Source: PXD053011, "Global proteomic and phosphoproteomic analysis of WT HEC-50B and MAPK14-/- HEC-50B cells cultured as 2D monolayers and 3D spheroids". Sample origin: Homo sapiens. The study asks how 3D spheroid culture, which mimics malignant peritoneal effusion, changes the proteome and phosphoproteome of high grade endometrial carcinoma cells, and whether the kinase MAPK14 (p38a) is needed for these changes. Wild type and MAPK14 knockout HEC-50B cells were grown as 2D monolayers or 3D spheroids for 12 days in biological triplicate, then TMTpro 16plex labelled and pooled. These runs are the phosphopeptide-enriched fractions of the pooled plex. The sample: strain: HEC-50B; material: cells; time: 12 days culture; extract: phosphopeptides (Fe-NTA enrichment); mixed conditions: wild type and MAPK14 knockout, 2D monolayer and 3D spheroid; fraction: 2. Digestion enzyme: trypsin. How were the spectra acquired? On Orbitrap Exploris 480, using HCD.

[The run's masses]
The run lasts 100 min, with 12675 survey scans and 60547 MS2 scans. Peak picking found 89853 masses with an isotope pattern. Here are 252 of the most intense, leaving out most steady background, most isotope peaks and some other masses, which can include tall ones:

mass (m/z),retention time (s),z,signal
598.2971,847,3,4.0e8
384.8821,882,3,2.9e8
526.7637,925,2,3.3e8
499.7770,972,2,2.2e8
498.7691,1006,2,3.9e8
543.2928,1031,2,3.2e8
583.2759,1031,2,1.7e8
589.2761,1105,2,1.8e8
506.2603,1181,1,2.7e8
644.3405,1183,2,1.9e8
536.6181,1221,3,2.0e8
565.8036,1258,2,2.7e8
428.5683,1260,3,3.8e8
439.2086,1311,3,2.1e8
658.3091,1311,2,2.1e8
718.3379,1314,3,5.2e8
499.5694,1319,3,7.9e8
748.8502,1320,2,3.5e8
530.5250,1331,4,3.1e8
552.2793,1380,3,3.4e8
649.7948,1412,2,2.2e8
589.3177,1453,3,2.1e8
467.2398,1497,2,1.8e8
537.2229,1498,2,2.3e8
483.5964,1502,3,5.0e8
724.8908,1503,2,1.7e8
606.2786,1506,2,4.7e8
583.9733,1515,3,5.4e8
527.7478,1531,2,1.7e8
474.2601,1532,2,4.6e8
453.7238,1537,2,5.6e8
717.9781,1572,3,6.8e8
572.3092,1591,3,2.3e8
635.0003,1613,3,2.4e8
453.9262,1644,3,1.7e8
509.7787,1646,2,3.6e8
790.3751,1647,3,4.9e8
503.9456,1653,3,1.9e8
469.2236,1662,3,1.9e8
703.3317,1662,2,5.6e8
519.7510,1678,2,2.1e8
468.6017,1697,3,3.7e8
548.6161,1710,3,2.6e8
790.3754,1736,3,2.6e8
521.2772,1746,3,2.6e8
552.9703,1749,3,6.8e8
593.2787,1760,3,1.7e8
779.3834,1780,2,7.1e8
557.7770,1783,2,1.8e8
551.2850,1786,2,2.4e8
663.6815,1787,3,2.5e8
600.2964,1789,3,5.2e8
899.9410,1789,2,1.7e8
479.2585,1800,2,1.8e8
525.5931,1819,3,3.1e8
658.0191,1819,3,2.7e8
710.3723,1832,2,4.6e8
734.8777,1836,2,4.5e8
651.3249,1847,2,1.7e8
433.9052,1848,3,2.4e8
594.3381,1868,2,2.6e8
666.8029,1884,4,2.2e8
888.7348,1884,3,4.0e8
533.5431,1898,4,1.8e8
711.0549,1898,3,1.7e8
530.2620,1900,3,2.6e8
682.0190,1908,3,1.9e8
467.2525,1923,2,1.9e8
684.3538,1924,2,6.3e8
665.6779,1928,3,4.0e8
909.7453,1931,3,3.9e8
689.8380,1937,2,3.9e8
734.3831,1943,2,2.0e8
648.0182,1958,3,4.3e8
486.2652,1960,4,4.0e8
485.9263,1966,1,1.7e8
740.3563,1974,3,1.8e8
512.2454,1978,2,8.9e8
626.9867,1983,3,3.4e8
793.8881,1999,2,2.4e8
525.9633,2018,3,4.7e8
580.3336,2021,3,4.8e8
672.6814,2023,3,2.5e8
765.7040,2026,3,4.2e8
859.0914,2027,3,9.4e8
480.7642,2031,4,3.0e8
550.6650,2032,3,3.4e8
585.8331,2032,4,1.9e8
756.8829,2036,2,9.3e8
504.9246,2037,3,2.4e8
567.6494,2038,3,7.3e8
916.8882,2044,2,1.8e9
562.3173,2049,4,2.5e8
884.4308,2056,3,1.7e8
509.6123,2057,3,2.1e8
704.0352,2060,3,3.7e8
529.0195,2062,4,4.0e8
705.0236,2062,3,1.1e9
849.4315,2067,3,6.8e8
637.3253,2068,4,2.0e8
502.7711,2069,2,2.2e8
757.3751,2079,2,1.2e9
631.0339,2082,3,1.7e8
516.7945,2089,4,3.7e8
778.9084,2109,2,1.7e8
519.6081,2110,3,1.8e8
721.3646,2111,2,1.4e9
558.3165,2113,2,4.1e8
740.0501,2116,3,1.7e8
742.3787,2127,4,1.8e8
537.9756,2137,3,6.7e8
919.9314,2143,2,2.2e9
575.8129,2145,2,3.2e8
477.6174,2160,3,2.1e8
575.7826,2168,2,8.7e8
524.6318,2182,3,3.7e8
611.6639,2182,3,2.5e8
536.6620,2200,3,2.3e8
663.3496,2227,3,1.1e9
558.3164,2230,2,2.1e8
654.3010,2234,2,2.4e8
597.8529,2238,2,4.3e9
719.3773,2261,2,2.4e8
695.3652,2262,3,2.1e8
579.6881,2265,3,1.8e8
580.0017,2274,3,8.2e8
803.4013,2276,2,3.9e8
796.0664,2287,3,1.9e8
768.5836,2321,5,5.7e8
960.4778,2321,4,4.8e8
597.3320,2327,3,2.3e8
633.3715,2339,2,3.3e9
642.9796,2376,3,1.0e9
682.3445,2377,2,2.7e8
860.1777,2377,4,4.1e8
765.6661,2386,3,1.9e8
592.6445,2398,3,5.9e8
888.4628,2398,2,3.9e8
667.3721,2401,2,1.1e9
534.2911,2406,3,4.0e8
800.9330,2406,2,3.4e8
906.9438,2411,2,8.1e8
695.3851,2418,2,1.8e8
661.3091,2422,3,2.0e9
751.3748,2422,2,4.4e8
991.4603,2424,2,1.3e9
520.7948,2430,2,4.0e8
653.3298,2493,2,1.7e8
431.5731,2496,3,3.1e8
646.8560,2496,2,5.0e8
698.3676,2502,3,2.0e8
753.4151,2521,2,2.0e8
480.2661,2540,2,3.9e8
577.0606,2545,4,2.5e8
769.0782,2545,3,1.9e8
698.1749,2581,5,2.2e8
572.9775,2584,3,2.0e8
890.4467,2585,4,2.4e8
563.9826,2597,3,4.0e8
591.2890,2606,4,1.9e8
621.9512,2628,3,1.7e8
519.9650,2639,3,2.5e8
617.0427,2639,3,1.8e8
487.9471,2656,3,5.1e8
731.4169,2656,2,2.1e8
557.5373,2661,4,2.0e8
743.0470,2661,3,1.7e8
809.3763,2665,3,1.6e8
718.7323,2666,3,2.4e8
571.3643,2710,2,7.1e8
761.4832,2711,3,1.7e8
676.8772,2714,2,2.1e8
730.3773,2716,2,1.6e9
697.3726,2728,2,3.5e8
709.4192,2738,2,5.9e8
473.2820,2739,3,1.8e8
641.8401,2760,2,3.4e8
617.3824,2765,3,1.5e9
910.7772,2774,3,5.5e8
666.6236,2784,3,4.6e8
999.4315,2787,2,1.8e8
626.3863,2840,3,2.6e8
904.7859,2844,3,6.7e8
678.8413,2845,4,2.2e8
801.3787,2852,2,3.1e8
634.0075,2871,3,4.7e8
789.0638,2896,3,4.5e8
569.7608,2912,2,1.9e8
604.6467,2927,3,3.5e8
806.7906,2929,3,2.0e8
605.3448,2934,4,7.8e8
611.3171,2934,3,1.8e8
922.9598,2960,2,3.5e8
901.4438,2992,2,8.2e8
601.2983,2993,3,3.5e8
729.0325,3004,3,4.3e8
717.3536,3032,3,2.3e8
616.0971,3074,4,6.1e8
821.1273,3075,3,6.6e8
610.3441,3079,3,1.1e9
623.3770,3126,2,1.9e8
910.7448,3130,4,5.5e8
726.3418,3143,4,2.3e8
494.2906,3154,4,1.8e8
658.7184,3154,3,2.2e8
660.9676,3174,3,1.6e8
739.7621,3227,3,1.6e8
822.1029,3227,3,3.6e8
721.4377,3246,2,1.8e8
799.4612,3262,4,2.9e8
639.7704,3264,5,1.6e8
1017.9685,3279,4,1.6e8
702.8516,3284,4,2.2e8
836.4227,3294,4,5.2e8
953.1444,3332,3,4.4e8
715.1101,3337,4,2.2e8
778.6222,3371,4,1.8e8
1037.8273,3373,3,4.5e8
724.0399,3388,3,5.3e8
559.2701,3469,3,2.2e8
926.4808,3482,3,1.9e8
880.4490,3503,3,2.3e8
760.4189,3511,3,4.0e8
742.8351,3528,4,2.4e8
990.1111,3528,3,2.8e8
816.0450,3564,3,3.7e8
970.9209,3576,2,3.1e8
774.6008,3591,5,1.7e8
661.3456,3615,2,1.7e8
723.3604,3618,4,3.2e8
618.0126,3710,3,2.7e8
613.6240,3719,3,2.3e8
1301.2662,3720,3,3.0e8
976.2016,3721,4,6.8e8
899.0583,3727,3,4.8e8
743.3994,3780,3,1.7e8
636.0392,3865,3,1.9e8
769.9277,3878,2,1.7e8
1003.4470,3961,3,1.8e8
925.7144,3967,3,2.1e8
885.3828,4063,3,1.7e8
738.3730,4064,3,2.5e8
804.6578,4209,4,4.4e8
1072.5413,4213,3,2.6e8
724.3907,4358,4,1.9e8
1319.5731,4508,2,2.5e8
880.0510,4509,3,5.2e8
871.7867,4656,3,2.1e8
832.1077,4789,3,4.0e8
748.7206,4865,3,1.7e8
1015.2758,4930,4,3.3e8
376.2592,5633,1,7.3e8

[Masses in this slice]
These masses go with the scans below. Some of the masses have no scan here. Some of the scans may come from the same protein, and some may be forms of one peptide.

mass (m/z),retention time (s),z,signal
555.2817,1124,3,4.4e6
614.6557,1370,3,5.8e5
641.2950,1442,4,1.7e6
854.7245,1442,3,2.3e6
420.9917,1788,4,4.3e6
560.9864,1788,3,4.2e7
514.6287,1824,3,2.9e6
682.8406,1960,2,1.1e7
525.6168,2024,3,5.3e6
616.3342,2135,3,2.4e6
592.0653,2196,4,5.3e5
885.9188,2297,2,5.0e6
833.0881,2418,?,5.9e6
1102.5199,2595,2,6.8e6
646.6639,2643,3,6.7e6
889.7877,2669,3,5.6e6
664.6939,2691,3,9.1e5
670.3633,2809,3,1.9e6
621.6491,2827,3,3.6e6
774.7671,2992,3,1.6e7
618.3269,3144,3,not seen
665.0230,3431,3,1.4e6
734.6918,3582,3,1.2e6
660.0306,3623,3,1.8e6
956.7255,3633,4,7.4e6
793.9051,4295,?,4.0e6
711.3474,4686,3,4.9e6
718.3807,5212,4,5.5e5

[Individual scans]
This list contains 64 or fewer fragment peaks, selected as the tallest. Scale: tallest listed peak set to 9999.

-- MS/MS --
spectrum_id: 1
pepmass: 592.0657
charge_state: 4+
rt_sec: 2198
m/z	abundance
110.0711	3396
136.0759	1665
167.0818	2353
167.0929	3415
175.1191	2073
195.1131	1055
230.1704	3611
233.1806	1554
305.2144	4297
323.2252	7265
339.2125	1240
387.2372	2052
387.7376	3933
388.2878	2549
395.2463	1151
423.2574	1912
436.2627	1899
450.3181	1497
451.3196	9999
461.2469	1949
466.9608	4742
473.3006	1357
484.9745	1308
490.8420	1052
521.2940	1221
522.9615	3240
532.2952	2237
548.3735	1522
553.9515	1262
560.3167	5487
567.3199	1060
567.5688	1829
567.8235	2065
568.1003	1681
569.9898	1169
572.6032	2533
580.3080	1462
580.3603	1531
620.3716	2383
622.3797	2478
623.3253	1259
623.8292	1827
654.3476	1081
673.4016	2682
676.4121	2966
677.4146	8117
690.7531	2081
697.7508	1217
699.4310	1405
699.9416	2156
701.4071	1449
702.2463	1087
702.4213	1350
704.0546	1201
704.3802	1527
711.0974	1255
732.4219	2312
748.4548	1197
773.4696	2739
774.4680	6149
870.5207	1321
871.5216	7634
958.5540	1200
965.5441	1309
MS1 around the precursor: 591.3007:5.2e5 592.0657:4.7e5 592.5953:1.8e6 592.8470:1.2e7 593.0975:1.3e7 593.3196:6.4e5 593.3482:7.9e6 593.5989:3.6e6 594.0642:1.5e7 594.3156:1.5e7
Best hit: [TMTpro]-GINT[Phospho]LVTYDMVPEPK[TMTpro]
P(correct): 65%
Runners-up: [TMTpro]-GINTLVTY[Phospho]DMVPEPK[TMTpro] (prob. 20%)
From: Cytochrome c oxidase subunit 5A, mitochondrial (COX5A, P20674)
Identified fragments (first sequence): 451.3196 -> y1, 548.3735 -> y2, 677.4146 -> y3, 339.2125 -> y3²⁺, 774.4680 -> y4, 387.7376 -> y4²⁺, 567.5688 -> p-H3PO4⁴⁺, 136.0759 -> immonium Y, 305.2144 -> cleaved tag, 567.8235 -> p-H3PO4⁴⁺+i

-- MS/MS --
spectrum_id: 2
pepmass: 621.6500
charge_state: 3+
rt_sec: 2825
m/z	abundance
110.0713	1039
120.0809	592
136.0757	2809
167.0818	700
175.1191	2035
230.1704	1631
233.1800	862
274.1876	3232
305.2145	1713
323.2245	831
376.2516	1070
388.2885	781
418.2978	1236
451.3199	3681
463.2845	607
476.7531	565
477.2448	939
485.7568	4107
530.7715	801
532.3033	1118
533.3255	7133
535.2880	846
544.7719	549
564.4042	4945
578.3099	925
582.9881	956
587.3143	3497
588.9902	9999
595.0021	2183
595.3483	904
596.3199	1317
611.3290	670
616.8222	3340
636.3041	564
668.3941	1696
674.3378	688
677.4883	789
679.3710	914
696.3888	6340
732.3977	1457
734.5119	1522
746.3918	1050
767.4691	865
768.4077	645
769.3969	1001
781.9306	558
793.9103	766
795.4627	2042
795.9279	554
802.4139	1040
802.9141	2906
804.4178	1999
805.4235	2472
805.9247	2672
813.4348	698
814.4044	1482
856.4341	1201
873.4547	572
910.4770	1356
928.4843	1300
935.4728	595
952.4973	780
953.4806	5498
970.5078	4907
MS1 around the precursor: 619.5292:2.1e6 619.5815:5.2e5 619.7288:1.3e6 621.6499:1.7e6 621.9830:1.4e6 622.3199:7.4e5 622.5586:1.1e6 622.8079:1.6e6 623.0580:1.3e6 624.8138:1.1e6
Best hit: [TMTpro]-LDYVPS[Phospho]SASREVR
P(correct): 55%
Runners-up: [TMTpro]-LDYVPSSAS[Phospho]REVR (prob. 25%); [TMTpro]-LDYVPSS[Phospho]ASREVR (prob. 15%)
From: Protein FAM83H (FAM83H, Q6ZRV2)
Identified fragments (first sequence): 175.1191 -> y1, 274.1876 -> y2, 418.2978 -> b1, 533.3255 -> b2, 696.3888 -> b3, 795.4627 -> b4, 873.4547 -> y8-H3PO4, 970.5078 -> y9-H3PO4, 485.7568 -> y9-H3PO4²⁺, 535.2880 -> y10-H3PO4²⁺, 616.8222 -> y11-H3PO4²⁺, 674.3378 -> y12-H3PO4²⁺, 746.3918 -> b11-H3PO4²⁺, 795.9279 -> b12-H3PO4²⁺, 668.3941 -> a3, 588.9902 -> p-H3PO4³⁺, 136.0757 -> immonium Y, 305.2145 -> cleaved tag

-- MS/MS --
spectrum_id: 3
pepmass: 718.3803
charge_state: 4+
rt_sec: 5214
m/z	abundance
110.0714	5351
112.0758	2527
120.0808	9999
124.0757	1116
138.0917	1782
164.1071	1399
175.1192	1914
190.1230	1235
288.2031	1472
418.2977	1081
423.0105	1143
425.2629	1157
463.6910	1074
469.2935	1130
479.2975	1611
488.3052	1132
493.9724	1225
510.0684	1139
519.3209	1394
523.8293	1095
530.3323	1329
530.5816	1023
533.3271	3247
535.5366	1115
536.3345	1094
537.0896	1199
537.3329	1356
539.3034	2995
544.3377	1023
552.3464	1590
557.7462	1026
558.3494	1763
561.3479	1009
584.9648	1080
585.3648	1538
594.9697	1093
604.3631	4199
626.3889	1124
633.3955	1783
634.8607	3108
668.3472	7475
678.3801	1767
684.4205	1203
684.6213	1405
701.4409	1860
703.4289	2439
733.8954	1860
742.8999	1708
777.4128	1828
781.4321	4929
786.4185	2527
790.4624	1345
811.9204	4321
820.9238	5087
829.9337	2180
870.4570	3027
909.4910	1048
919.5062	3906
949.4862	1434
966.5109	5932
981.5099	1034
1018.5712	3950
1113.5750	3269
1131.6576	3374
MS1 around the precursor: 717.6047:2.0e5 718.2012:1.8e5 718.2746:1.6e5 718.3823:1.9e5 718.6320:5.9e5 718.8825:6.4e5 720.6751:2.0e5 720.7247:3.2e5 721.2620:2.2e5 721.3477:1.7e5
Best hit: [TMTpro]-LDAVSEVLHSESSVFGQIENHLR
P(correct): 99%
Runners-up: none
From: DNA mismatch repair protein Msh3 (MSH3, P20585)
Identified fragments: 175.1192 -> y1, 288.2031 -> y2, 425.2629 -> y3, 539.3034 -> y4, 668.3472 -> y5, 781.4321 -> y6, 909.4910 -> y7, 966.5109 -> y8, 1113.5750 -> y9, 418.2977 -> b1, 533.3271 -> b2, 604.3631 -> b3, 703.4289 -> b4, 790.4624 -> b5, 919.5062 -> b6, 1018.5712 -> b7, 1131.6576 -> b8, 634.8607 -> b9²⁺, 678.3801 -> b10²⁺, 742.8999 -> b11²⁺, 786.4185 -> b12²⁺, 829.9337 -> b13²⁺, 981.5099 -> b16²⁺, 949.4862 -> y8-NH3, 733.8954 -> b11-H2O²⁺, 777.4128 -> b12-H2O²⁺, 820.9238 -> b13-H2O²⁺, 870.4570 -> b14-H2O²⁺, 110.0714 -> immonium H, 120.0808 -> immonium F

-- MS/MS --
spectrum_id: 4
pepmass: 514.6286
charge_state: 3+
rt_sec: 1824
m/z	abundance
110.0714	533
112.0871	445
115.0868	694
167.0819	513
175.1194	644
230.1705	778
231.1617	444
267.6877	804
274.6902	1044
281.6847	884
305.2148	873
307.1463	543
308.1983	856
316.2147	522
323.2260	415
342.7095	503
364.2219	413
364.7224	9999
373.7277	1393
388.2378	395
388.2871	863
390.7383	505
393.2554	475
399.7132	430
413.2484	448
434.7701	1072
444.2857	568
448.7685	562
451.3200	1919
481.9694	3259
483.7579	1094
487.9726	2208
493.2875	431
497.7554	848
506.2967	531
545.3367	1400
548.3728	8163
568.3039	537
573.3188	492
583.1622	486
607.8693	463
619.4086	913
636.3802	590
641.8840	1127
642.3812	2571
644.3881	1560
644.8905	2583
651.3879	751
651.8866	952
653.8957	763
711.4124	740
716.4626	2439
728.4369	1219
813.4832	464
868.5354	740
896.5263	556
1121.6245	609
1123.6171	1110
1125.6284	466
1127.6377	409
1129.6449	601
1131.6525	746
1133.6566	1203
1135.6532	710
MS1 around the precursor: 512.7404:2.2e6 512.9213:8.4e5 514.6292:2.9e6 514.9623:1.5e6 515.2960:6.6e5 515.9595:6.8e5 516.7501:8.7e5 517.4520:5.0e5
Best hit: [TMTpro]-RTPS[Phospho]PAPK[TMTpro]
P(correct): 99%
Runners-up: none
From: Putative methyltransferase NSUN5C (NSUN5P2, Q63ZY6) (or a close relative)
Identified fragments: 451.3200 -> y1, 548.3728 -> y2, 274.6902 -> y2²⁺, 619.4086 -> y3, 716.4626 -> y4, 231.1617 -> b1²⁺, 281.6847 -> b2²⁺, 497.7554 -> b6²⁺, 545.3367 -> b2-NH3, 728.4369 -> b4-H3PO4, 364.7224 -> b4-H3PO4²⁺, 413.2484 -> b5-H3PO4²⁺, 896.5263 -> b6-H3PO4, 448.7685 -> b6-H3PO4²⁺, 481.9694 -> p-H3PO4³⁺, 112.0871 -> immonium R-NH3, 305.2148 -> cleaved tag

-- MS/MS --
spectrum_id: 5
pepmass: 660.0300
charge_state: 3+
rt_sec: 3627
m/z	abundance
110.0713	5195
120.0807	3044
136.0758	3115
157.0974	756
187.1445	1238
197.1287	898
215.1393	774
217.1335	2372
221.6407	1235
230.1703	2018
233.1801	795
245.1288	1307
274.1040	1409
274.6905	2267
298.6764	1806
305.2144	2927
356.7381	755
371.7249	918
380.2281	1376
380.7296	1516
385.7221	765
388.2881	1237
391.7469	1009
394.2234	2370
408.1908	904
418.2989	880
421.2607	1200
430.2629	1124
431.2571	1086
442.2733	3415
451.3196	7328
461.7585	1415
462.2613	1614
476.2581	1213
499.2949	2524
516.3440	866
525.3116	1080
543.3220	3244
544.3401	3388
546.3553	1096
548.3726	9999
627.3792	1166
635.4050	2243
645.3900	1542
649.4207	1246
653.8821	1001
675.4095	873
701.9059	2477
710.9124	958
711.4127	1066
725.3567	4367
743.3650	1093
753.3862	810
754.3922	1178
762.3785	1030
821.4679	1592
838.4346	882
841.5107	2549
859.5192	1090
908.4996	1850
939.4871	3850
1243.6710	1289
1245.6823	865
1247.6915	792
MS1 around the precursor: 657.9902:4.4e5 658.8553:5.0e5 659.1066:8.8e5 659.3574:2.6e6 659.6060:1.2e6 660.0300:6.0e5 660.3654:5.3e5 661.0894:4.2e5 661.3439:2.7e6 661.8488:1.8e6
Best hit: [TMTpro]-GS[Phospho]LTLTISGESPK[TMTpro]
P(correct): 99%
Runners-up: none
From: Protein FAM83H (FAM83H, Q6ZRV2)
Identified fragments: 451.3196 -> y1, 548.3726 -> y2, 274.6905 -> y2²⁺, 635.4050 -> y3, 821.4679 -> y5, 908.4996 -> y6, 743.3650 -> b4, 431.2571 -> b2-H3PO4, 544.3401 -> b3-H3PO4, 645.3900 -> b4-H3PO4, 725.3567 -> b4-H2O, 838.4346 -> b5-H2O, 859.5192 -> b6-H3PO4, 939.4871 -> b6-H2O, 274.1040 -> SGE internal, 305.2144 -> cleaved tag

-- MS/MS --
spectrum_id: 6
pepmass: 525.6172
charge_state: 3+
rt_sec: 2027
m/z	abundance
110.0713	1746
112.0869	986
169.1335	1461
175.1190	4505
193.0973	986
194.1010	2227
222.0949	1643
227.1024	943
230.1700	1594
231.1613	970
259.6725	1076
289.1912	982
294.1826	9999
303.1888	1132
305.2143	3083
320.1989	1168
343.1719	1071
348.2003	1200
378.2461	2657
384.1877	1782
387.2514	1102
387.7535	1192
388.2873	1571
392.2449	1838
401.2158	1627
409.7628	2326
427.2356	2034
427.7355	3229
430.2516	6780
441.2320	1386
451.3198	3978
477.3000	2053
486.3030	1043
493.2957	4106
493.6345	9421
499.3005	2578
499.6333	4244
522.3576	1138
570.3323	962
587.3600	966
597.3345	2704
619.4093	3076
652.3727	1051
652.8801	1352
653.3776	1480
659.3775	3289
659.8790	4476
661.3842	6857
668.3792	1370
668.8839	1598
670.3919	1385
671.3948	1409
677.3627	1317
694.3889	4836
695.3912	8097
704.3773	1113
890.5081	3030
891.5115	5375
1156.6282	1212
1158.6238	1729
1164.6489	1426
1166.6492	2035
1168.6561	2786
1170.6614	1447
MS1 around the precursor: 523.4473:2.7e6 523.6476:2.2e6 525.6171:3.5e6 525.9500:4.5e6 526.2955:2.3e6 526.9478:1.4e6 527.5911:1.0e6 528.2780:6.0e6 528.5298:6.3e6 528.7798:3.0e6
Best hit: [TMTpro]-RGS[Phospho]PVPPVPER
P(correct): 99%
Runners-up: none
From: Protein FAM83H (FAM83H, Q6ZRV2)
Identified fragments: 175.1190 -> y1, 401.2158 -> y3, 597.3345 -> y5, 694.3889 -> y6, 890.5081 -> y8, 231.1613 -> b1²⁺, 259.6725 -> b2²⁺, 343.1719 -> b3²⁺, 441.2320 -> b5²⁺, 384.1877 -> y3-NH3, 677.3627 -> y6-NH3, 587.3600 -> b3-H3PO4, 294.1826 -> b3-H3PO4²⁺, 392.2449 -> b5-H3PO4²⁺, 1156.6282 -> b8-H2O, 112.0869 -> immonium R-NH3, 305.2143 -> cleaved tag

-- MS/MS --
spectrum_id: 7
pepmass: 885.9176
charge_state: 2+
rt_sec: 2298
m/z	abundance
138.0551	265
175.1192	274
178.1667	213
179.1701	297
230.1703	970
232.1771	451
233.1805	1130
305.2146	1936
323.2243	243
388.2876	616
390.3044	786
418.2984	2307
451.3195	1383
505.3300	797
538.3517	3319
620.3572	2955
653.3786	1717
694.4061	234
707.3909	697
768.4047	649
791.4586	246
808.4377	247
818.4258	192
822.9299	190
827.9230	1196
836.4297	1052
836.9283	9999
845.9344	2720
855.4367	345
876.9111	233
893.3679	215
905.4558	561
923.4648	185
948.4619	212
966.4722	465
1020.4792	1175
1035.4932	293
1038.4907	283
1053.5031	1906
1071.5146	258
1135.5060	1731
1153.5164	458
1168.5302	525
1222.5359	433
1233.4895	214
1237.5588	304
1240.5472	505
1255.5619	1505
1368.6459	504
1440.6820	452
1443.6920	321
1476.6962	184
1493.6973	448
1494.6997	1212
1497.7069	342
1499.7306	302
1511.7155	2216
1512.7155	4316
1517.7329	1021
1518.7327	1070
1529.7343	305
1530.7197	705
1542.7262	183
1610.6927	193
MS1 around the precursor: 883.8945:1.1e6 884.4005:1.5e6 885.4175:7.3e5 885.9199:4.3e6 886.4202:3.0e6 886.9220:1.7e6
Best hit: [TMTpro]-LSDSES[Phospho]DDSK[TMTpro]
P(correct): 98%
Runners-up: none
From: Chromobox protein homolog 3 (CBX3, Q13185)
Identified fragments: 451.3195 -> y1, 538.3517 -> y2, 653.3786 -> y3, 768.4047 -> y4, 418.2984 -> b1, 505.3300 -> b2, 620.3572 -> b3, 707.3909 -> b4, 836.4297 -> b5, 1233.4895 -> b8, 966.4722 -> y6-H3PO4, 1053.5031 -> y7-H3PO4, 1168.5302 -> y8-H3PO4, 1255.5619 -> y9-H3PO4, 818.4258 -> b5-H2O, 905.4558 -> b6-H3PO4, 1020.4792 -> b7-H3PO4, 1135.5060 -> b8-H3PO4, 1222.5359 -> b9-H3PO4, 390.3044 -> a1, 808.4377 -> a5, 836.9283 -> p-H3PO4²⁺, 876.9111 -> p-H2O²⁺, 305.2146 -> cleaved tag

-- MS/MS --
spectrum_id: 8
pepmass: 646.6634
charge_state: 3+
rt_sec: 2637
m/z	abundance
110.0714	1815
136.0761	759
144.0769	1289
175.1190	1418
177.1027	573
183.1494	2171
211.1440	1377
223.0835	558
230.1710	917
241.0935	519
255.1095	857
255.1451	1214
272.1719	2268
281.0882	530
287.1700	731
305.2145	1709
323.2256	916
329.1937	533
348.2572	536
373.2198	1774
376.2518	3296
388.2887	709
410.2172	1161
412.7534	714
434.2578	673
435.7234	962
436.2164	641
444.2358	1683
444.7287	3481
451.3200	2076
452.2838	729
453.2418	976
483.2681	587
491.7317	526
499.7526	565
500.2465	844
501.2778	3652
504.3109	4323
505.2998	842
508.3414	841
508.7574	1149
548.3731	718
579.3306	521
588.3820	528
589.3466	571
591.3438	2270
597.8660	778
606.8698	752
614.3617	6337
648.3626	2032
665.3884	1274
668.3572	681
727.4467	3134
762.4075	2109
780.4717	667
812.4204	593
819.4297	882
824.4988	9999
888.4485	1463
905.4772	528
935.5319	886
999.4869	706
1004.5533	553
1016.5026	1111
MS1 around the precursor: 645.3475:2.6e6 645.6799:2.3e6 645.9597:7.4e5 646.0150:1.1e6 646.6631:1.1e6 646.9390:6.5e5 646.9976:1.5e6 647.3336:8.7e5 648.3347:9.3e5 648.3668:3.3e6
Best hit: [TMTpro]-AQSGNGS[Phospho]QPLLQTPR
P(correct): 99%
Runners-up: none
From: Protein sprouty homolog 2 (SPRY2, O43597)
Identified fragments: 175.1190 -> y1, 272.1719 -> y2, 373.2198 -> y3, 501.2778 -> y4, 614.3617 -> y5, 727.4467 -> y6, 824.4988 -> y7, 412.7534 -> y7²⁺, 376.2518 -> b1, 504.3109 -> b2, 591.3438 -> b3, 648.3626 -> b4, 762.4075 -> b5, 819.4297 -> b6, 255.1451 -> y2-NH3, 483.2681 -> y4-H2O, 935.5319 -> y8-NH3, 888.4485 -> b7-H3PO4, 1016.5026 -> b8-H3PO4, 348.2572 -> a1, 183.1494 -> PL-CO internal, 211.1440 -> PL internal, 452.2838 -> QPLL internal, 305.2145 -> cleaved tag

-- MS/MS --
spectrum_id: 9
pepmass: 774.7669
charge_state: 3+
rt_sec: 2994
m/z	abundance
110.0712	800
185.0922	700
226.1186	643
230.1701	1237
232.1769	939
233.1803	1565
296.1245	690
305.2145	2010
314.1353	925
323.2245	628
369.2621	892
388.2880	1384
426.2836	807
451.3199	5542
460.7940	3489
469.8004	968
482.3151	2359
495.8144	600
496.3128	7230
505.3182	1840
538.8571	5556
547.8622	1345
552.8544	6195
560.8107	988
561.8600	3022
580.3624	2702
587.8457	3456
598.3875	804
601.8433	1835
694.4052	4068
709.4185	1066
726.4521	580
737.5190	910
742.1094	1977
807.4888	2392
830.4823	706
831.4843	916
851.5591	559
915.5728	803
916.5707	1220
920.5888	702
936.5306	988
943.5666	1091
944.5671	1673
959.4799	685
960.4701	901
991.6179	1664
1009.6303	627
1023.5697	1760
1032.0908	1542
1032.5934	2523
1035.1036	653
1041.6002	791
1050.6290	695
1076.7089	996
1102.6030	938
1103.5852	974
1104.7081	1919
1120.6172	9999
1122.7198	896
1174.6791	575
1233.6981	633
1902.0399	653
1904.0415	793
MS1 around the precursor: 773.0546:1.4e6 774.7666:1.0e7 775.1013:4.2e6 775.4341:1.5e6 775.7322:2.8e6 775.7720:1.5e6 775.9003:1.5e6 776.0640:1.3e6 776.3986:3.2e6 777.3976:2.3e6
Best hit: [TMTpro]-K[TMTpro]NS[Phospho]AIPSELNEK[TMTpro]
P(correct): 99%
Runners-up: none
From: Optineurin (OPTN, Q96CV9)
Identified fragments: 451.3199 -> y1, 580.3624 -> y2, 694.4052 -> y3, 807.4888 -> y4, 936.5306 -> y5, 1023.5697 -> y6, 1120.6172 -> y7, 560.8107 -> y7²⁺, 1233.6981 -> y8, 737.5190 -> b1, 369.2621 -> b1²⁺, 851.5591 -> b2, 426.2836 -> b2²⁺, 601.8433 -> b5²⁺, 1102.6030 -> y7-H2O, 1103.5852 -> y7-NH3, 920.5888 -> b3-H3PO4, 460.7940 -> b3-H3PO4²⁺, 991.6179 -> b4-H3PO4, 496.3128 -> b4-H3PO4²⁺, 1104.7081 -> b5-H3PO4, 552.8544 -> b5-H3PO4²⁺, 709.4185 -> b8-H3PO4²⁺, 742.1094 -> p-H3PO4³⁺, 185.0922 -> PS internal, 296.1245 -> PSE-H2O internal, 314.1353 -> PSE internal, 305.2145 -> cleaved tag

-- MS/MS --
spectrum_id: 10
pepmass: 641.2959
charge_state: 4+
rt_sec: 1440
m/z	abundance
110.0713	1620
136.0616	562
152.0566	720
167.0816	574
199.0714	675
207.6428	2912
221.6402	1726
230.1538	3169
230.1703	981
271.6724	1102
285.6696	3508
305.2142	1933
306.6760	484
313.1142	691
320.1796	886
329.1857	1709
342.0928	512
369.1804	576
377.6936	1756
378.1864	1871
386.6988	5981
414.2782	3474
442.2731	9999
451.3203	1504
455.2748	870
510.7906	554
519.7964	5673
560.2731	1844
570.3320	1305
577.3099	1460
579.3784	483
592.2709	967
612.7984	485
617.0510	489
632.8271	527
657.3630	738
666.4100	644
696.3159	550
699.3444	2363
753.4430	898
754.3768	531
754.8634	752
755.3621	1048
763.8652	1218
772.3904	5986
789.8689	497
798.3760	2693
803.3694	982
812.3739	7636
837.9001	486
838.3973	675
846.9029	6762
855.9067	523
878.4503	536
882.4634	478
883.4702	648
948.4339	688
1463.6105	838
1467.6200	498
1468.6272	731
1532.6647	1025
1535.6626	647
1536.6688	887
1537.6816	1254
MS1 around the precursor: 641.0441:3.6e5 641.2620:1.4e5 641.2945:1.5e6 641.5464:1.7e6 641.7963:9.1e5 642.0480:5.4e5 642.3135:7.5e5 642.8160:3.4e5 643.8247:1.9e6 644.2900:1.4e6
Best hit: [TMTpro]-HQSDPS[Phospho]EDEDERSSQK[TMTpro]
P(correct): 99%
Runners-up: none
From: Serine/threonine-protein kinase Sgk3 (SGK3, Q96BR1)
Identified fragments: 451.3203 -> y1, 579.3784 -> y2, 666.4100 -> y3, 753.4430 -> y4, 455.2748 -> y5²⁺, 519.7964 -> y6²⁺, 577.3099 -> y7²⁺, 699.3444 -> y9²⁺, 763.8652 -> y10²⁺, 442.2731 -> b1, 221.6402 -> b1²⁺, 570.3320 -> b2, 285.6696 -> b2²⁺, 657.3630 -> b3, 329.1857 -> b3²⁺, 772.3904 -> b4, 386.6988 -> b4²⁺, 510.7906 -> y6-H2O²⁺, 632.8271 -> y8-H2O²⁺, 754.8634 -> y10-H2O²⁺, 798.3760 -> y11-H3PO4²⁺, 846.9029 -> y12-H3PO4²⁺, 320.1796 -> b3-H2O²⁺, 754.3768 -> b4-H2O, 755.3621 -> b4-NH3, 377.6936 -> b4-H2O²⁺, 378.1864 -> b4-NH3²⁺, 414.2782 -> a1, 110.0713 -> immonium H, 305.2142 -> cleaved tag

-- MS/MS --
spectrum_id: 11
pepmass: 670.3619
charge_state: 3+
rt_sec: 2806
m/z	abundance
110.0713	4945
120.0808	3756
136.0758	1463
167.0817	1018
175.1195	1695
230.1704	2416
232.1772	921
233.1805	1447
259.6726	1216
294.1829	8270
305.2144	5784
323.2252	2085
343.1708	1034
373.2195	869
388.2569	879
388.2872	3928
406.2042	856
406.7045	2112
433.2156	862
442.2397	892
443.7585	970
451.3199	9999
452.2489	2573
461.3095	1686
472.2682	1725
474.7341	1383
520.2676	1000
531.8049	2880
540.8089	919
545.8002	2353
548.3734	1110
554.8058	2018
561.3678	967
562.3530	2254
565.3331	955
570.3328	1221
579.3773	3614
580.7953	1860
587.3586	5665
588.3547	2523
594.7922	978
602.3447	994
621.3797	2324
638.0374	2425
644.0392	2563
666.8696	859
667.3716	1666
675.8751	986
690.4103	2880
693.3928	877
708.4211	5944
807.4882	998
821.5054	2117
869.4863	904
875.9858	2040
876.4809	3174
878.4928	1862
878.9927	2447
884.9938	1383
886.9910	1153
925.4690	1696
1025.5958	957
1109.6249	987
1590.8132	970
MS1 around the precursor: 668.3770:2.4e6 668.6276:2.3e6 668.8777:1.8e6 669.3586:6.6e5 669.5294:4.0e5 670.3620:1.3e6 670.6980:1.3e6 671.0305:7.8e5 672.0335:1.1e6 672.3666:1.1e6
Best hit: [TMTpro]-RGS[Phospho]PTTGFIEQK[TMTpro]
P(correct): 99%
Runners-up: none
From: Protein FAM83H (FAM83H, Q6ZRV2)
Identified fragments: 451.3199 -> y1, 579.3773 -> y2, 708.4211 -> y3, 821.5054 -> y4, 1025.5958 -> y6, 259.6726 -> b2²⁺, 343.1708 -> b3²⁺, 594.7922 -> b8²⁺, 561.3678 -> y2-H2O, 562.3530 -> y2-NH3, 690.4103 -> y3-H2O, 1109.6249 -> y7-NH3, 587.3586 -> b3-H3PO4, 294.1829 -> b3-H3PO4²⁺, 433.2156 -> b5-H2O²⁺, 443.7585 -> b6-H3PO4²⁺, 472.2682 -> b7-H3PO4²⁺, 545.8002 -> b8-H3PO4²⁺, 602.3447 -> b9-H3PO4²⁺, 666.8696 -> b10-H3PO4²⁺, 120.0808 -> immonium F, 305.2144 -> cleaved tag

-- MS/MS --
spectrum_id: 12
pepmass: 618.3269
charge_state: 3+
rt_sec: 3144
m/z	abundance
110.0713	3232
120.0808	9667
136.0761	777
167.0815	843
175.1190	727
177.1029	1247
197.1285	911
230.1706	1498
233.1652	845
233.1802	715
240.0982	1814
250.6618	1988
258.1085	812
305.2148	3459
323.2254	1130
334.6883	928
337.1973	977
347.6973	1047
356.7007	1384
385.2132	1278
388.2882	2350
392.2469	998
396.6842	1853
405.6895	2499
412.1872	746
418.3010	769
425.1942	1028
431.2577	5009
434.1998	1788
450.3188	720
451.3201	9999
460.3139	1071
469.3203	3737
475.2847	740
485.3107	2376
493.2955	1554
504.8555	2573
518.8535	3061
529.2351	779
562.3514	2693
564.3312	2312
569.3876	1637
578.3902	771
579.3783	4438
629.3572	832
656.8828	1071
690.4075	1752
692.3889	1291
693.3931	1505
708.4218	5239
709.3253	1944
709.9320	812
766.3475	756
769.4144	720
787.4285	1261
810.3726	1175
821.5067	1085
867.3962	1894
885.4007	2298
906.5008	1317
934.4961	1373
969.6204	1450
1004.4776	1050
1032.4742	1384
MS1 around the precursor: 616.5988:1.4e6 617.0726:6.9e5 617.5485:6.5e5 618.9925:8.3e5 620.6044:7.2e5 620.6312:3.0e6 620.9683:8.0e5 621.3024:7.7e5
Compared with scan 11, this peptide measures about 156.11 Da lighter. Shared peaks include scan 11's y1, y2, y3 and y4.
Best hit: [TMTpro]-GS[Phospho]PTTGFIEQK[TMTpro]
P(correct): 99%
Runners-up: none
From: Protein FAM83H (FAM83H, Q6ZRV2)
Identified fragments: 451.3201 -> y1, 579.3783 -> y2, 708.4218 -> y3, 821.5067 -> y4, 529.2351 -> b2, 885.4007 -> b6, 1032.4742 -> b7, 562.3514 -> y2-NH3, 690.4075 -> y3-H2O, 431.2577 -> b2-H3PO4, 629.3572 -> b4-H3PO4, 709.3253 -> b4-H2O, 810.3726 -> b5-H2O, 787.4285 -> b6-H3PO4, 867.3962 -> b6-H2O, 934.4961 -> b7-H3PO4, 1004.4776 -> a7, 240.0982 -> EQ-H2O internal, 258.1085 -> EQ internal, 120.0808 -> immonium F, 305.2148 -> cleaved tag

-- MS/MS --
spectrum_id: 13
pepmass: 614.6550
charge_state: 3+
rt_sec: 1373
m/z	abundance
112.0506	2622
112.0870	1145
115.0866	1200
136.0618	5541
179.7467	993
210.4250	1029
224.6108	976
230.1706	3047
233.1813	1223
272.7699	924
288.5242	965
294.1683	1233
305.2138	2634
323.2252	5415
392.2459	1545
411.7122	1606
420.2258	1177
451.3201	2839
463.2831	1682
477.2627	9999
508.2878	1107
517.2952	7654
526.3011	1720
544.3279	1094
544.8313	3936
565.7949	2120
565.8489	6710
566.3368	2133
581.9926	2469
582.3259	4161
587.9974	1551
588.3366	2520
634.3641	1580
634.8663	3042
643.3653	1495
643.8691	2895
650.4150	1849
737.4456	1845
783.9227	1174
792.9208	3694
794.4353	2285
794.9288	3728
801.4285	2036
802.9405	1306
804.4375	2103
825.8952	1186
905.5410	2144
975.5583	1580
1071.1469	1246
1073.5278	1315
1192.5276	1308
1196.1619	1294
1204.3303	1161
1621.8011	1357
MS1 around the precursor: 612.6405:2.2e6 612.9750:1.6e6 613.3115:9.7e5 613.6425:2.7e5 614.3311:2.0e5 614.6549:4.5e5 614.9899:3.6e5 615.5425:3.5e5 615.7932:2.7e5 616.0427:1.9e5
Best hit: [TMTpro]-GDHRS[Phospho]PASAQK[TMTpro]
P(correct): 75%
Runners-up: none
From: Neuroepithelial cell-transforming gene 1 protein (NET1, Q7Z628), if the peptide is right
Identified fragments: 451.3201 -> y1, 650.4150 -> y3, 737.4456 -> y4, 905.5410 -> y6, 477.2627 -> b2, 634.3641 -> y9-H3PO4²⁺, 420.2258 -> b5-H3PO4²⁺, 581.9926 -> p-H3PO4³⁺, 112.0870 -> immonium R-NH3, 305.2138 -> cleaved tag, 582.3259 -> p-H3PO4³⁺+i

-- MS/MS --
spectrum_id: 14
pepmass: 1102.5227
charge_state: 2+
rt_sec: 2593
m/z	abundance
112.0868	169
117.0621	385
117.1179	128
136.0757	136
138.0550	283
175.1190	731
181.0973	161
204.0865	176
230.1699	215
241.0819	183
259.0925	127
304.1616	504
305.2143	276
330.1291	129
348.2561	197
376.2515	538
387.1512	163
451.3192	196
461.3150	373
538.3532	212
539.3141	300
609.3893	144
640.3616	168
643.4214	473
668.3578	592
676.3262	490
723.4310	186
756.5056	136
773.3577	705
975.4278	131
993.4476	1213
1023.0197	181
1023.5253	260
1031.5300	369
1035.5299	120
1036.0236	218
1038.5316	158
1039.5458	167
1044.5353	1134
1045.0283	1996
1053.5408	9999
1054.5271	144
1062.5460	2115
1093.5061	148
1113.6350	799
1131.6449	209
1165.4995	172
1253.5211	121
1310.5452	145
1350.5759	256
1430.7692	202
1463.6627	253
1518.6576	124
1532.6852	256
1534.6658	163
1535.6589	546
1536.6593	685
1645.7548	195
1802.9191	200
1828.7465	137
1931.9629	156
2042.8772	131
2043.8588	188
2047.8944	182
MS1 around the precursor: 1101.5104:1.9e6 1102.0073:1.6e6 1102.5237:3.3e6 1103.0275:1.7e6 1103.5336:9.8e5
Best hit: [TMTpro]-RLS[Phospho]LGQGDSTEAATEER
P(correct): 90%
Runners-up: none
From: Protein FAM83H (FAM83H, Q6ZRV2)
Identified fragments: 175.1190 -> y1, 304.1616 -> y2, 676.3262 -> y6, 993.4476 -> y9, 1165.4995 -> y11, 1350.5759 -> y13, 1463.6627 -> y14, 461.3150 -> b1, 1532.6852 -> y15-H3PO4, 1645.7548 -> y16-H3PO4, 643.4214 -> b3-H3PO4, 756.5056 -> b4-H3PO4, 1113.6350 -> b8-H3PO4, 1802.9191 -> b15-H3PO4, 1931.9629 -> b16-H3PO4, 1053.5408 -> p-H3PO4²⁺, 241.0819 -> EE-H2O internal, 259.0925 -> EE internal, 112.0868 -> immonium R-NH3, 305.2143 -> cleaved tag

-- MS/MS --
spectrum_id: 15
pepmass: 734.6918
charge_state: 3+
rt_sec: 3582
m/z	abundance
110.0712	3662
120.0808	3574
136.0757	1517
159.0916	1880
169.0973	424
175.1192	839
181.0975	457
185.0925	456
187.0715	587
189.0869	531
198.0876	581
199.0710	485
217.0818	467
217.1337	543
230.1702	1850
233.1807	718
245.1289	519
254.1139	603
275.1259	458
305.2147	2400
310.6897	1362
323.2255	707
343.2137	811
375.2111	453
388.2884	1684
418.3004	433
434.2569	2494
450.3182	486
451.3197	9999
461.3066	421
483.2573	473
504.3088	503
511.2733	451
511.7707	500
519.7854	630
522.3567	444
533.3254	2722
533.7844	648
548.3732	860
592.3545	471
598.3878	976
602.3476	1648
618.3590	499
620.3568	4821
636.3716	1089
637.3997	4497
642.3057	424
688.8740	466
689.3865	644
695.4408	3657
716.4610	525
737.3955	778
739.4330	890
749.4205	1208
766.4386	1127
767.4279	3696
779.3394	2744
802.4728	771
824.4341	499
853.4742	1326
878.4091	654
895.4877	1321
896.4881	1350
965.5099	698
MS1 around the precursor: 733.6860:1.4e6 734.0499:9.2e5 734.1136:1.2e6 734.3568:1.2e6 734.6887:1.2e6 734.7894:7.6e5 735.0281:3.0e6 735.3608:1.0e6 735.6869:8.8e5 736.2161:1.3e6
Best hit: [TMTpro]-EVSFQS[Phospho]TGESEWK[TMTpro]
P(correct): 65%
Runners-up: [TMTpro]-EVSFQST[Phospho]GESEWK[TMTpro] (prob. 35%)
From: Complement component 1 Q subcomponent-binding protein, mitochondrial (C1QBP, Q07021)
Identified fragments (first sequence): 451.3197 -> y1, 637.3997 -> y2, 766.4386 -> y3, 853.4742 -> y4, 434.2569 -> b1, 533.3254 -> b2, 620.3568 -> b3, 767.4279 -> b4, 895.4877 -> b5, 310.6897 -> y2-NH3²⁺, 375.2111 -> y3-NH3²⁺, 602.3476 -> b3-H2O, 749.4205 -> b4-H2O, 739.4330 -> a4, 187.0715 -> GE internal, 189.0869 -> ES-CO internal, 199.0710 -> ES-H2O internal, 217.0818 -> ES internal, 120.0808 -> immonium F, 159.0916 -> immonium W, 305.2147 -> cleaved tag, 896.4881 -> b5+i

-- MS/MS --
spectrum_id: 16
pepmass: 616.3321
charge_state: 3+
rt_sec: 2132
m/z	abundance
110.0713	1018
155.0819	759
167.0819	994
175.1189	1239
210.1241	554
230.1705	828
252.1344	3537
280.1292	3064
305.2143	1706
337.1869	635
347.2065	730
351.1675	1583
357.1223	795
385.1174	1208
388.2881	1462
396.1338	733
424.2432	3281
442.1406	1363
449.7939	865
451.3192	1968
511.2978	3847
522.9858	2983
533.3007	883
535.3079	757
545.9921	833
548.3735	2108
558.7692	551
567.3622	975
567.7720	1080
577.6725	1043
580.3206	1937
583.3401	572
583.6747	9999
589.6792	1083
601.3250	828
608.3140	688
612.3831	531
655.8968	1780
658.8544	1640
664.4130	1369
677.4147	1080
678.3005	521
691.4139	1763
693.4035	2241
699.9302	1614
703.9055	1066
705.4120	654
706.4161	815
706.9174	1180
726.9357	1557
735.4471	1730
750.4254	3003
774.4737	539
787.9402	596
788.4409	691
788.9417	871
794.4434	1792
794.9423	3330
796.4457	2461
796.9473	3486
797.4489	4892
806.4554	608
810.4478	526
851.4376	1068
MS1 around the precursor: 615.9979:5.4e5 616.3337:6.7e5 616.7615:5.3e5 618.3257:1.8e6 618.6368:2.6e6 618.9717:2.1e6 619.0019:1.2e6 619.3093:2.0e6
Best hit: [Acetyl]-AS[Phospho]PAASSVRPPRPK[TMTpro]
P(correct): 90%
Runners-up: none
From: PRKR-interacting protein 1 (PRKRIP1, Q9H875)
Identified fragments: 451.3192 -> y1, 548.3735 -> y2, 449.7939 -> y5²⁺, 664.4130 -> y9²⁺, 699.9302 -> y10²⁺, 735.4471 -> y11²⁺, 522.9858 -> y12³⁺, 612.3831 -> y8-NH3²⁺, 655.8968 -> y9-NH3²⁺, 691.4139 -> y10-NH3²⁺, 726.9357 -> y11-NH3²⁺, 280.1292 -> b3-H3PO4, 351.1675 -> b4-H3PO4, 851.4376 -> b9-H3PO4, 601.3250 -> b12-H3PO4²⁺, 583.6747 -> p-H3PO4³⁺, 305.2143 -> cleaved tag

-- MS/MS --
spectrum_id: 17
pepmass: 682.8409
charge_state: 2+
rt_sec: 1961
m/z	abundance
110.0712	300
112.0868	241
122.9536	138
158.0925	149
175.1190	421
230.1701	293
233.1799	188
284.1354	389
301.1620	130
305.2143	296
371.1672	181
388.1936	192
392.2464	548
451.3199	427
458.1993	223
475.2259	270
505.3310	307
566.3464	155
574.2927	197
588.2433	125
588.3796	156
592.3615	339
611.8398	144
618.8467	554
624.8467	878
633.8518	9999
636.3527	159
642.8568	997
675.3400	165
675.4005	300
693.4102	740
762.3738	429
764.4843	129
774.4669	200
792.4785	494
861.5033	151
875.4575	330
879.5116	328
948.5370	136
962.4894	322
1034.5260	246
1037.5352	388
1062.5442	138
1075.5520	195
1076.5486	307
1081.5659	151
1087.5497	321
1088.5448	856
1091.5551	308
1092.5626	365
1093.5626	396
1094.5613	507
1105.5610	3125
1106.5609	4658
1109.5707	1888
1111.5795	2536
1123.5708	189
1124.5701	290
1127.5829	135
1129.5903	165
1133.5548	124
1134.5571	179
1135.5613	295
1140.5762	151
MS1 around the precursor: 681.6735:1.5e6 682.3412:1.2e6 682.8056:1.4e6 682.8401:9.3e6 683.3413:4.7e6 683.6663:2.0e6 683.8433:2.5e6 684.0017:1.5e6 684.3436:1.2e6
Best hit: [TMTpro]-SISTVSSGS[Phospho]R
P(correct): 60%
Runners-up: [TMTpro]-SISTVSS[Phospho]GSR (prob. 35%)
From: Protein sprouty homolog 2 (SPRY2, O43597)
Identified fragments (first sequence): 175.1190 -> y1, 392.2464 -> b1, 505.3310 -> b2, 592.3615 -> b3, 693.4102 -> b4, 792.4785 -> b5, 879.5116 -> b6, 158.0925 -> y1-NH3, 301.1620 -> y3-H3PO4, 388.1936 -> y4-H3PO4, 475.2259 -> y5-H3PO4, 574.2927 -> y6-H3PO4, 675.3400 -> y7-H3PO4, 762.3738 -> y8-H3PO4, 875.4575 -> y9-H3PO4, 675.4005 -> b4-H2O, 774.4669 -> b5-H2O, 861.5033 -> b6-H2O, 948.5370 -> b7-H2O, 764.4843 -> a5, 633.8518 -> p-H3PO4²⁺, 112.0868 -> immonium R-NH3, 305.2143 -> cleaved tag

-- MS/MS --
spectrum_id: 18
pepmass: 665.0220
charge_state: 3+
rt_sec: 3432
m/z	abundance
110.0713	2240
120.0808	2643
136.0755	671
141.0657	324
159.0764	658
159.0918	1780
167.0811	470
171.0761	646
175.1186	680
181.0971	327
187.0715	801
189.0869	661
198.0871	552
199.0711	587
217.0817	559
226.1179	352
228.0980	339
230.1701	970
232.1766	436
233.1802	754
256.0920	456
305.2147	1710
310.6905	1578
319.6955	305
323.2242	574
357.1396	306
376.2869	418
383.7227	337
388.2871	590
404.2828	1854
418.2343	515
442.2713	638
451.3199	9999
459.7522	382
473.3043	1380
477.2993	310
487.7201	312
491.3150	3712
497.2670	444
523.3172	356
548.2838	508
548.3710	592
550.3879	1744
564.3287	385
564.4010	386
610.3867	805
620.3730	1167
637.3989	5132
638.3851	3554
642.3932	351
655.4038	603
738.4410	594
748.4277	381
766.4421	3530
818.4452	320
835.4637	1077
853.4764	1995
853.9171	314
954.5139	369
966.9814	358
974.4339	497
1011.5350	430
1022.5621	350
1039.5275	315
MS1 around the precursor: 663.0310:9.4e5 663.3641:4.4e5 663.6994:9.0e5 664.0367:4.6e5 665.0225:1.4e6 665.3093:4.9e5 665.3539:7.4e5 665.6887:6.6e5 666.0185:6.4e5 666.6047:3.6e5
Best hit: [TMTpro]-VSFQSTGESEWK[TMTpro]
P(correct): 99%
Runners-up: none
From: Complement component 1 Q subcomponent-binding protein, mitochondrial (C1QBP, Q07021)
Identified fragments: 451.3199 -> y1, 637.3989 -> y2, 383.7227 -> y3²⁺, 1039.5275 -> y6, 404.2828 -> b1, 491.3150 -> b2, 638.3851 -> b3, 766.4421 -> b4, 853.4764 -> b5, 954.5139 -> b6, 1011.5350 -> b7, 310.6905 -> y2-NH3²⁺, 418.2343 -> y4-H2O²⁺, 473.3043 -> b2-H2O, 620.3730 -> b3-H2O, 748.4277 -> b4-H2O, 835.4637 -> b5-H2O, 376.2869 -> a1, 610.3867 -> a3, 141.0657 -> TG-H2O internal, 159.0764 -> TG internal, 171.0761 -> ST-H2O internal, 187.0715 -> GE internal, 189.0869 -> ST internal, 199.0711 -> ES-H2O internal, 217.0817 -> ES internal, 120.0808 -> immonium F, 159.0918 -> immonium W, 305.2147 -> cleaved tag

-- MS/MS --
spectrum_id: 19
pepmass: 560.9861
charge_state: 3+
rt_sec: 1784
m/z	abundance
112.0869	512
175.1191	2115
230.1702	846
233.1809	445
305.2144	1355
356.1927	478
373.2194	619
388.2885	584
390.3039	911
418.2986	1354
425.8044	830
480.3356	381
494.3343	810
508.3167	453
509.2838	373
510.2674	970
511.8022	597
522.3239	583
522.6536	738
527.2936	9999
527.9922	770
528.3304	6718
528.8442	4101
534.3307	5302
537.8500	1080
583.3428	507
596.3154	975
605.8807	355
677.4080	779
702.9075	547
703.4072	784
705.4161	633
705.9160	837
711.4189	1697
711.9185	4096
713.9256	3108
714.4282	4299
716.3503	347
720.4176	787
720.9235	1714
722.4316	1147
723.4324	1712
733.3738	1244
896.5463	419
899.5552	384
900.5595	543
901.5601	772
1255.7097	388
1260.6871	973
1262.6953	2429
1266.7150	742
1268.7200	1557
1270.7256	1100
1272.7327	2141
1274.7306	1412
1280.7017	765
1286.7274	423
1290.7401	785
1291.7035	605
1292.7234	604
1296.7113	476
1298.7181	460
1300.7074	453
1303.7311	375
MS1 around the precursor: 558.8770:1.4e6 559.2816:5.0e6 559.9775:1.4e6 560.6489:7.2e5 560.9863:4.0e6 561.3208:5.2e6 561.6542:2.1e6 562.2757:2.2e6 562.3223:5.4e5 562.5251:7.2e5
Best hit: [TMTpro]-IK[TMTpro]HS[Phospho]PGPTR
P(correct): 99%
Runners-up: none
From: Optineurin (OPTN, Q96CV9)
Identified fragments: 175.1191 -> y1, 373.2194 -> y3, 527.2936 -> y5, 418.2986 -> b1, 425.8044 -> b2²⁺, 494.3343 -> b3²⁺, 356.1927 -> y3-NH3, 509.2838 -> y5-H2O, 510.2674 -> y5-NH3, 596.3154 -> y6-H3PO4, 733.3738 -> y7-H3PO4, 583.3428 -> y8-H3PO4²⁺, 528.8442 -> b4-H3PO4²⁺, 1291.7035 -> b6-NH3, 605.8807 -> b6-H3PO4²⁺, 390.3039 -> a1, 528.3304 -> p-H3PO4³⁺, 112.0869 -> immonium R-NH3, 305.2144 -> cleaved tag

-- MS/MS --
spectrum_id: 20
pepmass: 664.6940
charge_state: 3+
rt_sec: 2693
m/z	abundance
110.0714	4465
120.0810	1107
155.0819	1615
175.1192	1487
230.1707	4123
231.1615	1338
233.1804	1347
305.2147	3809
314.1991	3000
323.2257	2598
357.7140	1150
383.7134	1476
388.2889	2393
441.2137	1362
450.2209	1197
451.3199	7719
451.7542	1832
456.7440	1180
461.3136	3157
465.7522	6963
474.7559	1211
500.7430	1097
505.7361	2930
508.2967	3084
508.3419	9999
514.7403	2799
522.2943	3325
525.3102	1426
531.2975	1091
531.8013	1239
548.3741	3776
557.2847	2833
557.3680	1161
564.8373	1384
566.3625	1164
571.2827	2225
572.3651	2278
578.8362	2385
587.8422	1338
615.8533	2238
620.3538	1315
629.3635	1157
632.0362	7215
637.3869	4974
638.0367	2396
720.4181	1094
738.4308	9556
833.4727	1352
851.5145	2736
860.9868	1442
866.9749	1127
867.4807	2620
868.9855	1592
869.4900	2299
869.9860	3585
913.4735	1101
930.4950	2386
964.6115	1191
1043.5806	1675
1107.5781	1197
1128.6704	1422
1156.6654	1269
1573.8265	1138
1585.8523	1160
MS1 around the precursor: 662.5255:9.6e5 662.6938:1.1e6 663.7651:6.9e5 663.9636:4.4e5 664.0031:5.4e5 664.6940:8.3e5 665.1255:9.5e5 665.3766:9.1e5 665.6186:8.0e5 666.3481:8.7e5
Best hit: [TMTpro]-RPS[Phospho]SSEIITEGK[TMTpro]
P(correct): 90%
Runners-up: [TMTpro]-RPSS[Phospho]SEIITEGK[TMTpro] (prob. 5%)
From: Sentrin-specific protease 7 (SENP7, Q9BQF6)
Identified fragments (first sequence): 451.3199 -> y1, 508.3419 -> y2, 637.3869 -> y3, 738.4308 -> y4, 851.5145 -> y5, 964.6115 -> y6, 461.3136 -> b1, 231.1615 -> b1²⁺, 450.2209 -> b5²⁺, 514.7403 -> b6²⁺, 571.2827 -> b7²⁺, 620.3538 -> y3-NH3, 720.4181 -> y4-H2O, 314.1991 -> b3-H3PO4²⁺, 357.7140 -> b4-H3PO4²⁺, 441.2137 -> b5-H2O²⁺, 930.4950 -> b6-H3PO4, 465.7522 -> b6-H3PO4²⁺, 505.7361 -> b6-H2O²⁺, 1043.5806 -> b7-H3PO4, 522.2943 -> b7-H3PO4²⁺, 1156.6654 -> b8-H3PO4, 578.8362 -> b8-H3PO4²⁺, 629.3635 -> b9-H3PO4²⁺, 632.0362 -> p-H3PO4³⁺, 305.2147 -> cleaved tag

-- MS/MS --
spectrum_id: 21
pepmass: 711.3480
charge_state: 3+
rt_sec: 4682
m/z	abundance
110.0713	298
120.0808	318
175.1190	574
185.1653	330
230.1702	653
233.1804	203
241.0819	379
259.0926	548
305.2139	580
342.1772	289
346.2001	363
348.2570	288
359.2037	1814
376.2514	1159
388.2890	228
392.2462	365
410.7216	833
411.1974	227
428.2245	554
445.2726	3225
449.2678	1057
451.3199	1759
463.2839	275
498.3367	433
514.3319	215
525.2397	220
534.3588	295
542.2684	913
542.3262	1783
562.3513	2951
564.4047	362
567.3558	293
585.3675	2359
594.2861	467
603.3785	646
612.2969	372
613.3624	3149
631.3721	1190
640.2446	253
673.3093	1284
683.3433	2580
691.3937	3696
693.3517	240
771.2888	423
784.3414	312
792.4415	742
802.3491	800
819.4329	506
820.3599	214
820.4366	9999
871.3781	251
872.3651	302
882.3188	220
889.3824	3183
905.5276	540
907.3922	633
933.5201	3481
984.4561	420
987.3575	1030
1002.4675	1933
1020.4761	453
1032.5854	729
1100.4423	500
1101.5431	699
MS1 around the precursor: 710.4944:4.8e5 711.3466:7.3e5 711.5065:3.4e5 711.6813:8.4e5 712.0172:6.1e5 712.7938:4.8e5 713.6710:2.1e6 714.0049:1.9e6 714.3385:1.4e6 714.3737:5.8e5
Best hit: [TMTpro]-SGLEELVLSEMNS[Phospho]PSR
P(correct): 99%
Runners-up: none
From: GRIP1-associated protein 1 (GRIPAP1, Q4V328)
Identified fragments: 175.1190 -> y1, 359.2037 -> y3, 640.2446 -> y5, 771.2888 -> y6, 987.3575 -> y8, 1100.4423 -> y9, 392.2462 -> b1, 449.2678 -> b2, 562.3513 -> b3, 691.3937 -> b4, 820.4366 -> b5, 933.5201 -> b6, 1032.5854 -> b7, 342.1772 -> y3-NH3, 428.2245 -> y4-H3PO4, 542.2684 -> y5-H3PO4, 673.3093 -> y6-H3PO4, 802.3491 -> y7-H3PO4, 882.3188 -> y7-H2O, 889.3824 -> y8-H3PO4, 1002.4675 -> y9-H3PO4, 1101.5431 -> y10-H3PO4, 534.3588 -> a3, 792.4415 -> a5, 905.5276 -> a6, 241.0819 -> EE-H2O internal, 259.0926 -> EE internal, 305.2139 -> cleaved tag

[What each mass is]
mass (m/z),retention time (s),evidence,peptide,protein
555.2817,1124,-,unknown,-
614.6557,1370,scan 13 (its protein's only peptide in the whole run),[TMTpro]-GDHRS[Phospho]PASAQK[TMTpro] (uncertain),"NET1, if the peptide is right (rests on one peptide)"
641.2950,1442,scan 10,[TMTpro]-HQSDPS[Phospho]EDEDERSSQK[TMTpro],SGK3
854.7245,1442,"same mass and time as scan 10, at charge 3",[TMTpro]-HQSDPS[Phospho]EDEDERSSQK[TMTpro],SGK3
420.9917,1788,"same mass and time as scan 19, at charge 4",[TMTpro]-IK[TMTpro]HS[Phospho]PGPTR,OPTN
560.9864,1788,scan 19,[TMTpro]-IK[TMTpro]HS[Phospho]PGPTR,OPTN
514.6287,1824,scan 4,[TMTpro]-RTPS[Phospho]PAPK[TMTpro],NSUN5P2 (or a close relative)
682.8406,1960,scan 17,[TMTpro]-SISTVSSGS[Phospho]R (site uncertain),SPRY2
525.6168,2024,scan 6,[TMTpro]-RGS[Phospho]PVPPVPER,FAM83H
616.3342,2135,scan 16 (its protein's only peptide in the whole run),[Acetyl]-AS[Phospho]PAASSVRPPRPK[TMTpro],PRKRIP1 (rests on one peptide)
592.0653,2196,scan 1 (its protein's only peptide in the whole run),[TMTpro]-GINT[Phospho]LVTYDMVPEPK[TMTpro] (site uncertain),COX5A (rests on one peptide)
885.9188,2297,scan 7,[TMTpro]-LSDSES[Phospho]DDSK[TMTpro],CBX3
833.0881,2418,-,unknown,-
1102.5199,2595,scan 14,[TMTpro]-RLS[Phospho]LGQGDSTEAATEER,FAM83H
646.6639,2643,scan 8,[TMTpro]-AQSGNGS[Phospho]QPLLQTPR,SPRY2
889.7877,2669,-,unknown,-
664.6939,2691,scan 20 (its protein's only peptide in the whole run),[TMTpro]-RPS[Phospho]SSEIITEGK[TMTpro] (site uncertain),SENP7 (rests on one peptide)
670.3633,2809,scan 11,[TMTpro]-RGS[Phospho]PTTGFIEQK[TMTpro],FAM83H
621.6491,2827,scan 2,[TMTpro]-LDYVPS[Phospho]SASREVR (site uncertain),FAM83H
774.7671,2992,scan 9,[TMTpro]-K[TMTpro]NS[Phospho]AIPSELNEK[TMTpro],OPTN
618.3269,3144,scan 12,[TMTpro]-GS[Phospho]PTTGFIEQK[TMTpro],FAM83H
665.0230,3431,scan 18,[TMTpro]-VSFQSTGESEWK[TMTpro],C1QBP
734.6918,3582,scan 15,[TMTpro]-EVSFQS[Phospho]TGESEWK[TMTpro] (site uncertain),C1QBP
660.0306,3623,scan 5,[TMTpro]-GS[Phospho]LTLTISGESPK[TMTpro],FAM83H
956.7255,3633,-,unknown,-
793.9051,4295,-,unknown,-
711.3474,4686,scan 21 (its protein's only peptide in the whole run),[TMTpro]-SGLEELVLSEMNS[Phospho]PSR,GRIPAP1 (rests on one peptide)
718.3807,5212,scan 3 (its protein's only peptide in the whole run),[TMTpro]-LDAVSEVLHSESSVFGQIENHLR,MSH3 (rests on one peptide)

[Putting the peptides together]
- Scans 2, 5, 6, 11, 12 and 14: 6 peptides of Protein FAM83H (FAM83H, Q6ZRV2). These scans cover residues 508-520, 890-901, 912-922, 935-947 and 1001-1017 of its 1179 residues.
- Scans 8 and 17: 2 peptides of Protein sprouty homolog 2 (SPRY2, O43597). These scans cover residues 5-19 and 110-119 of its 315 residues.
- Scans 9 and 19: 2 peptides of Optineurin (OPTN, Q96CV9). These scans cover residues 195-203 and 340-351 of its 577 residues.
- Scans 15 and 18: 2 peptides of Complement component 1 Q subcomponent-binding protein, mitochondrial (C1QBP, Q07021). These scans cover residues 208-220 of its 282 residues.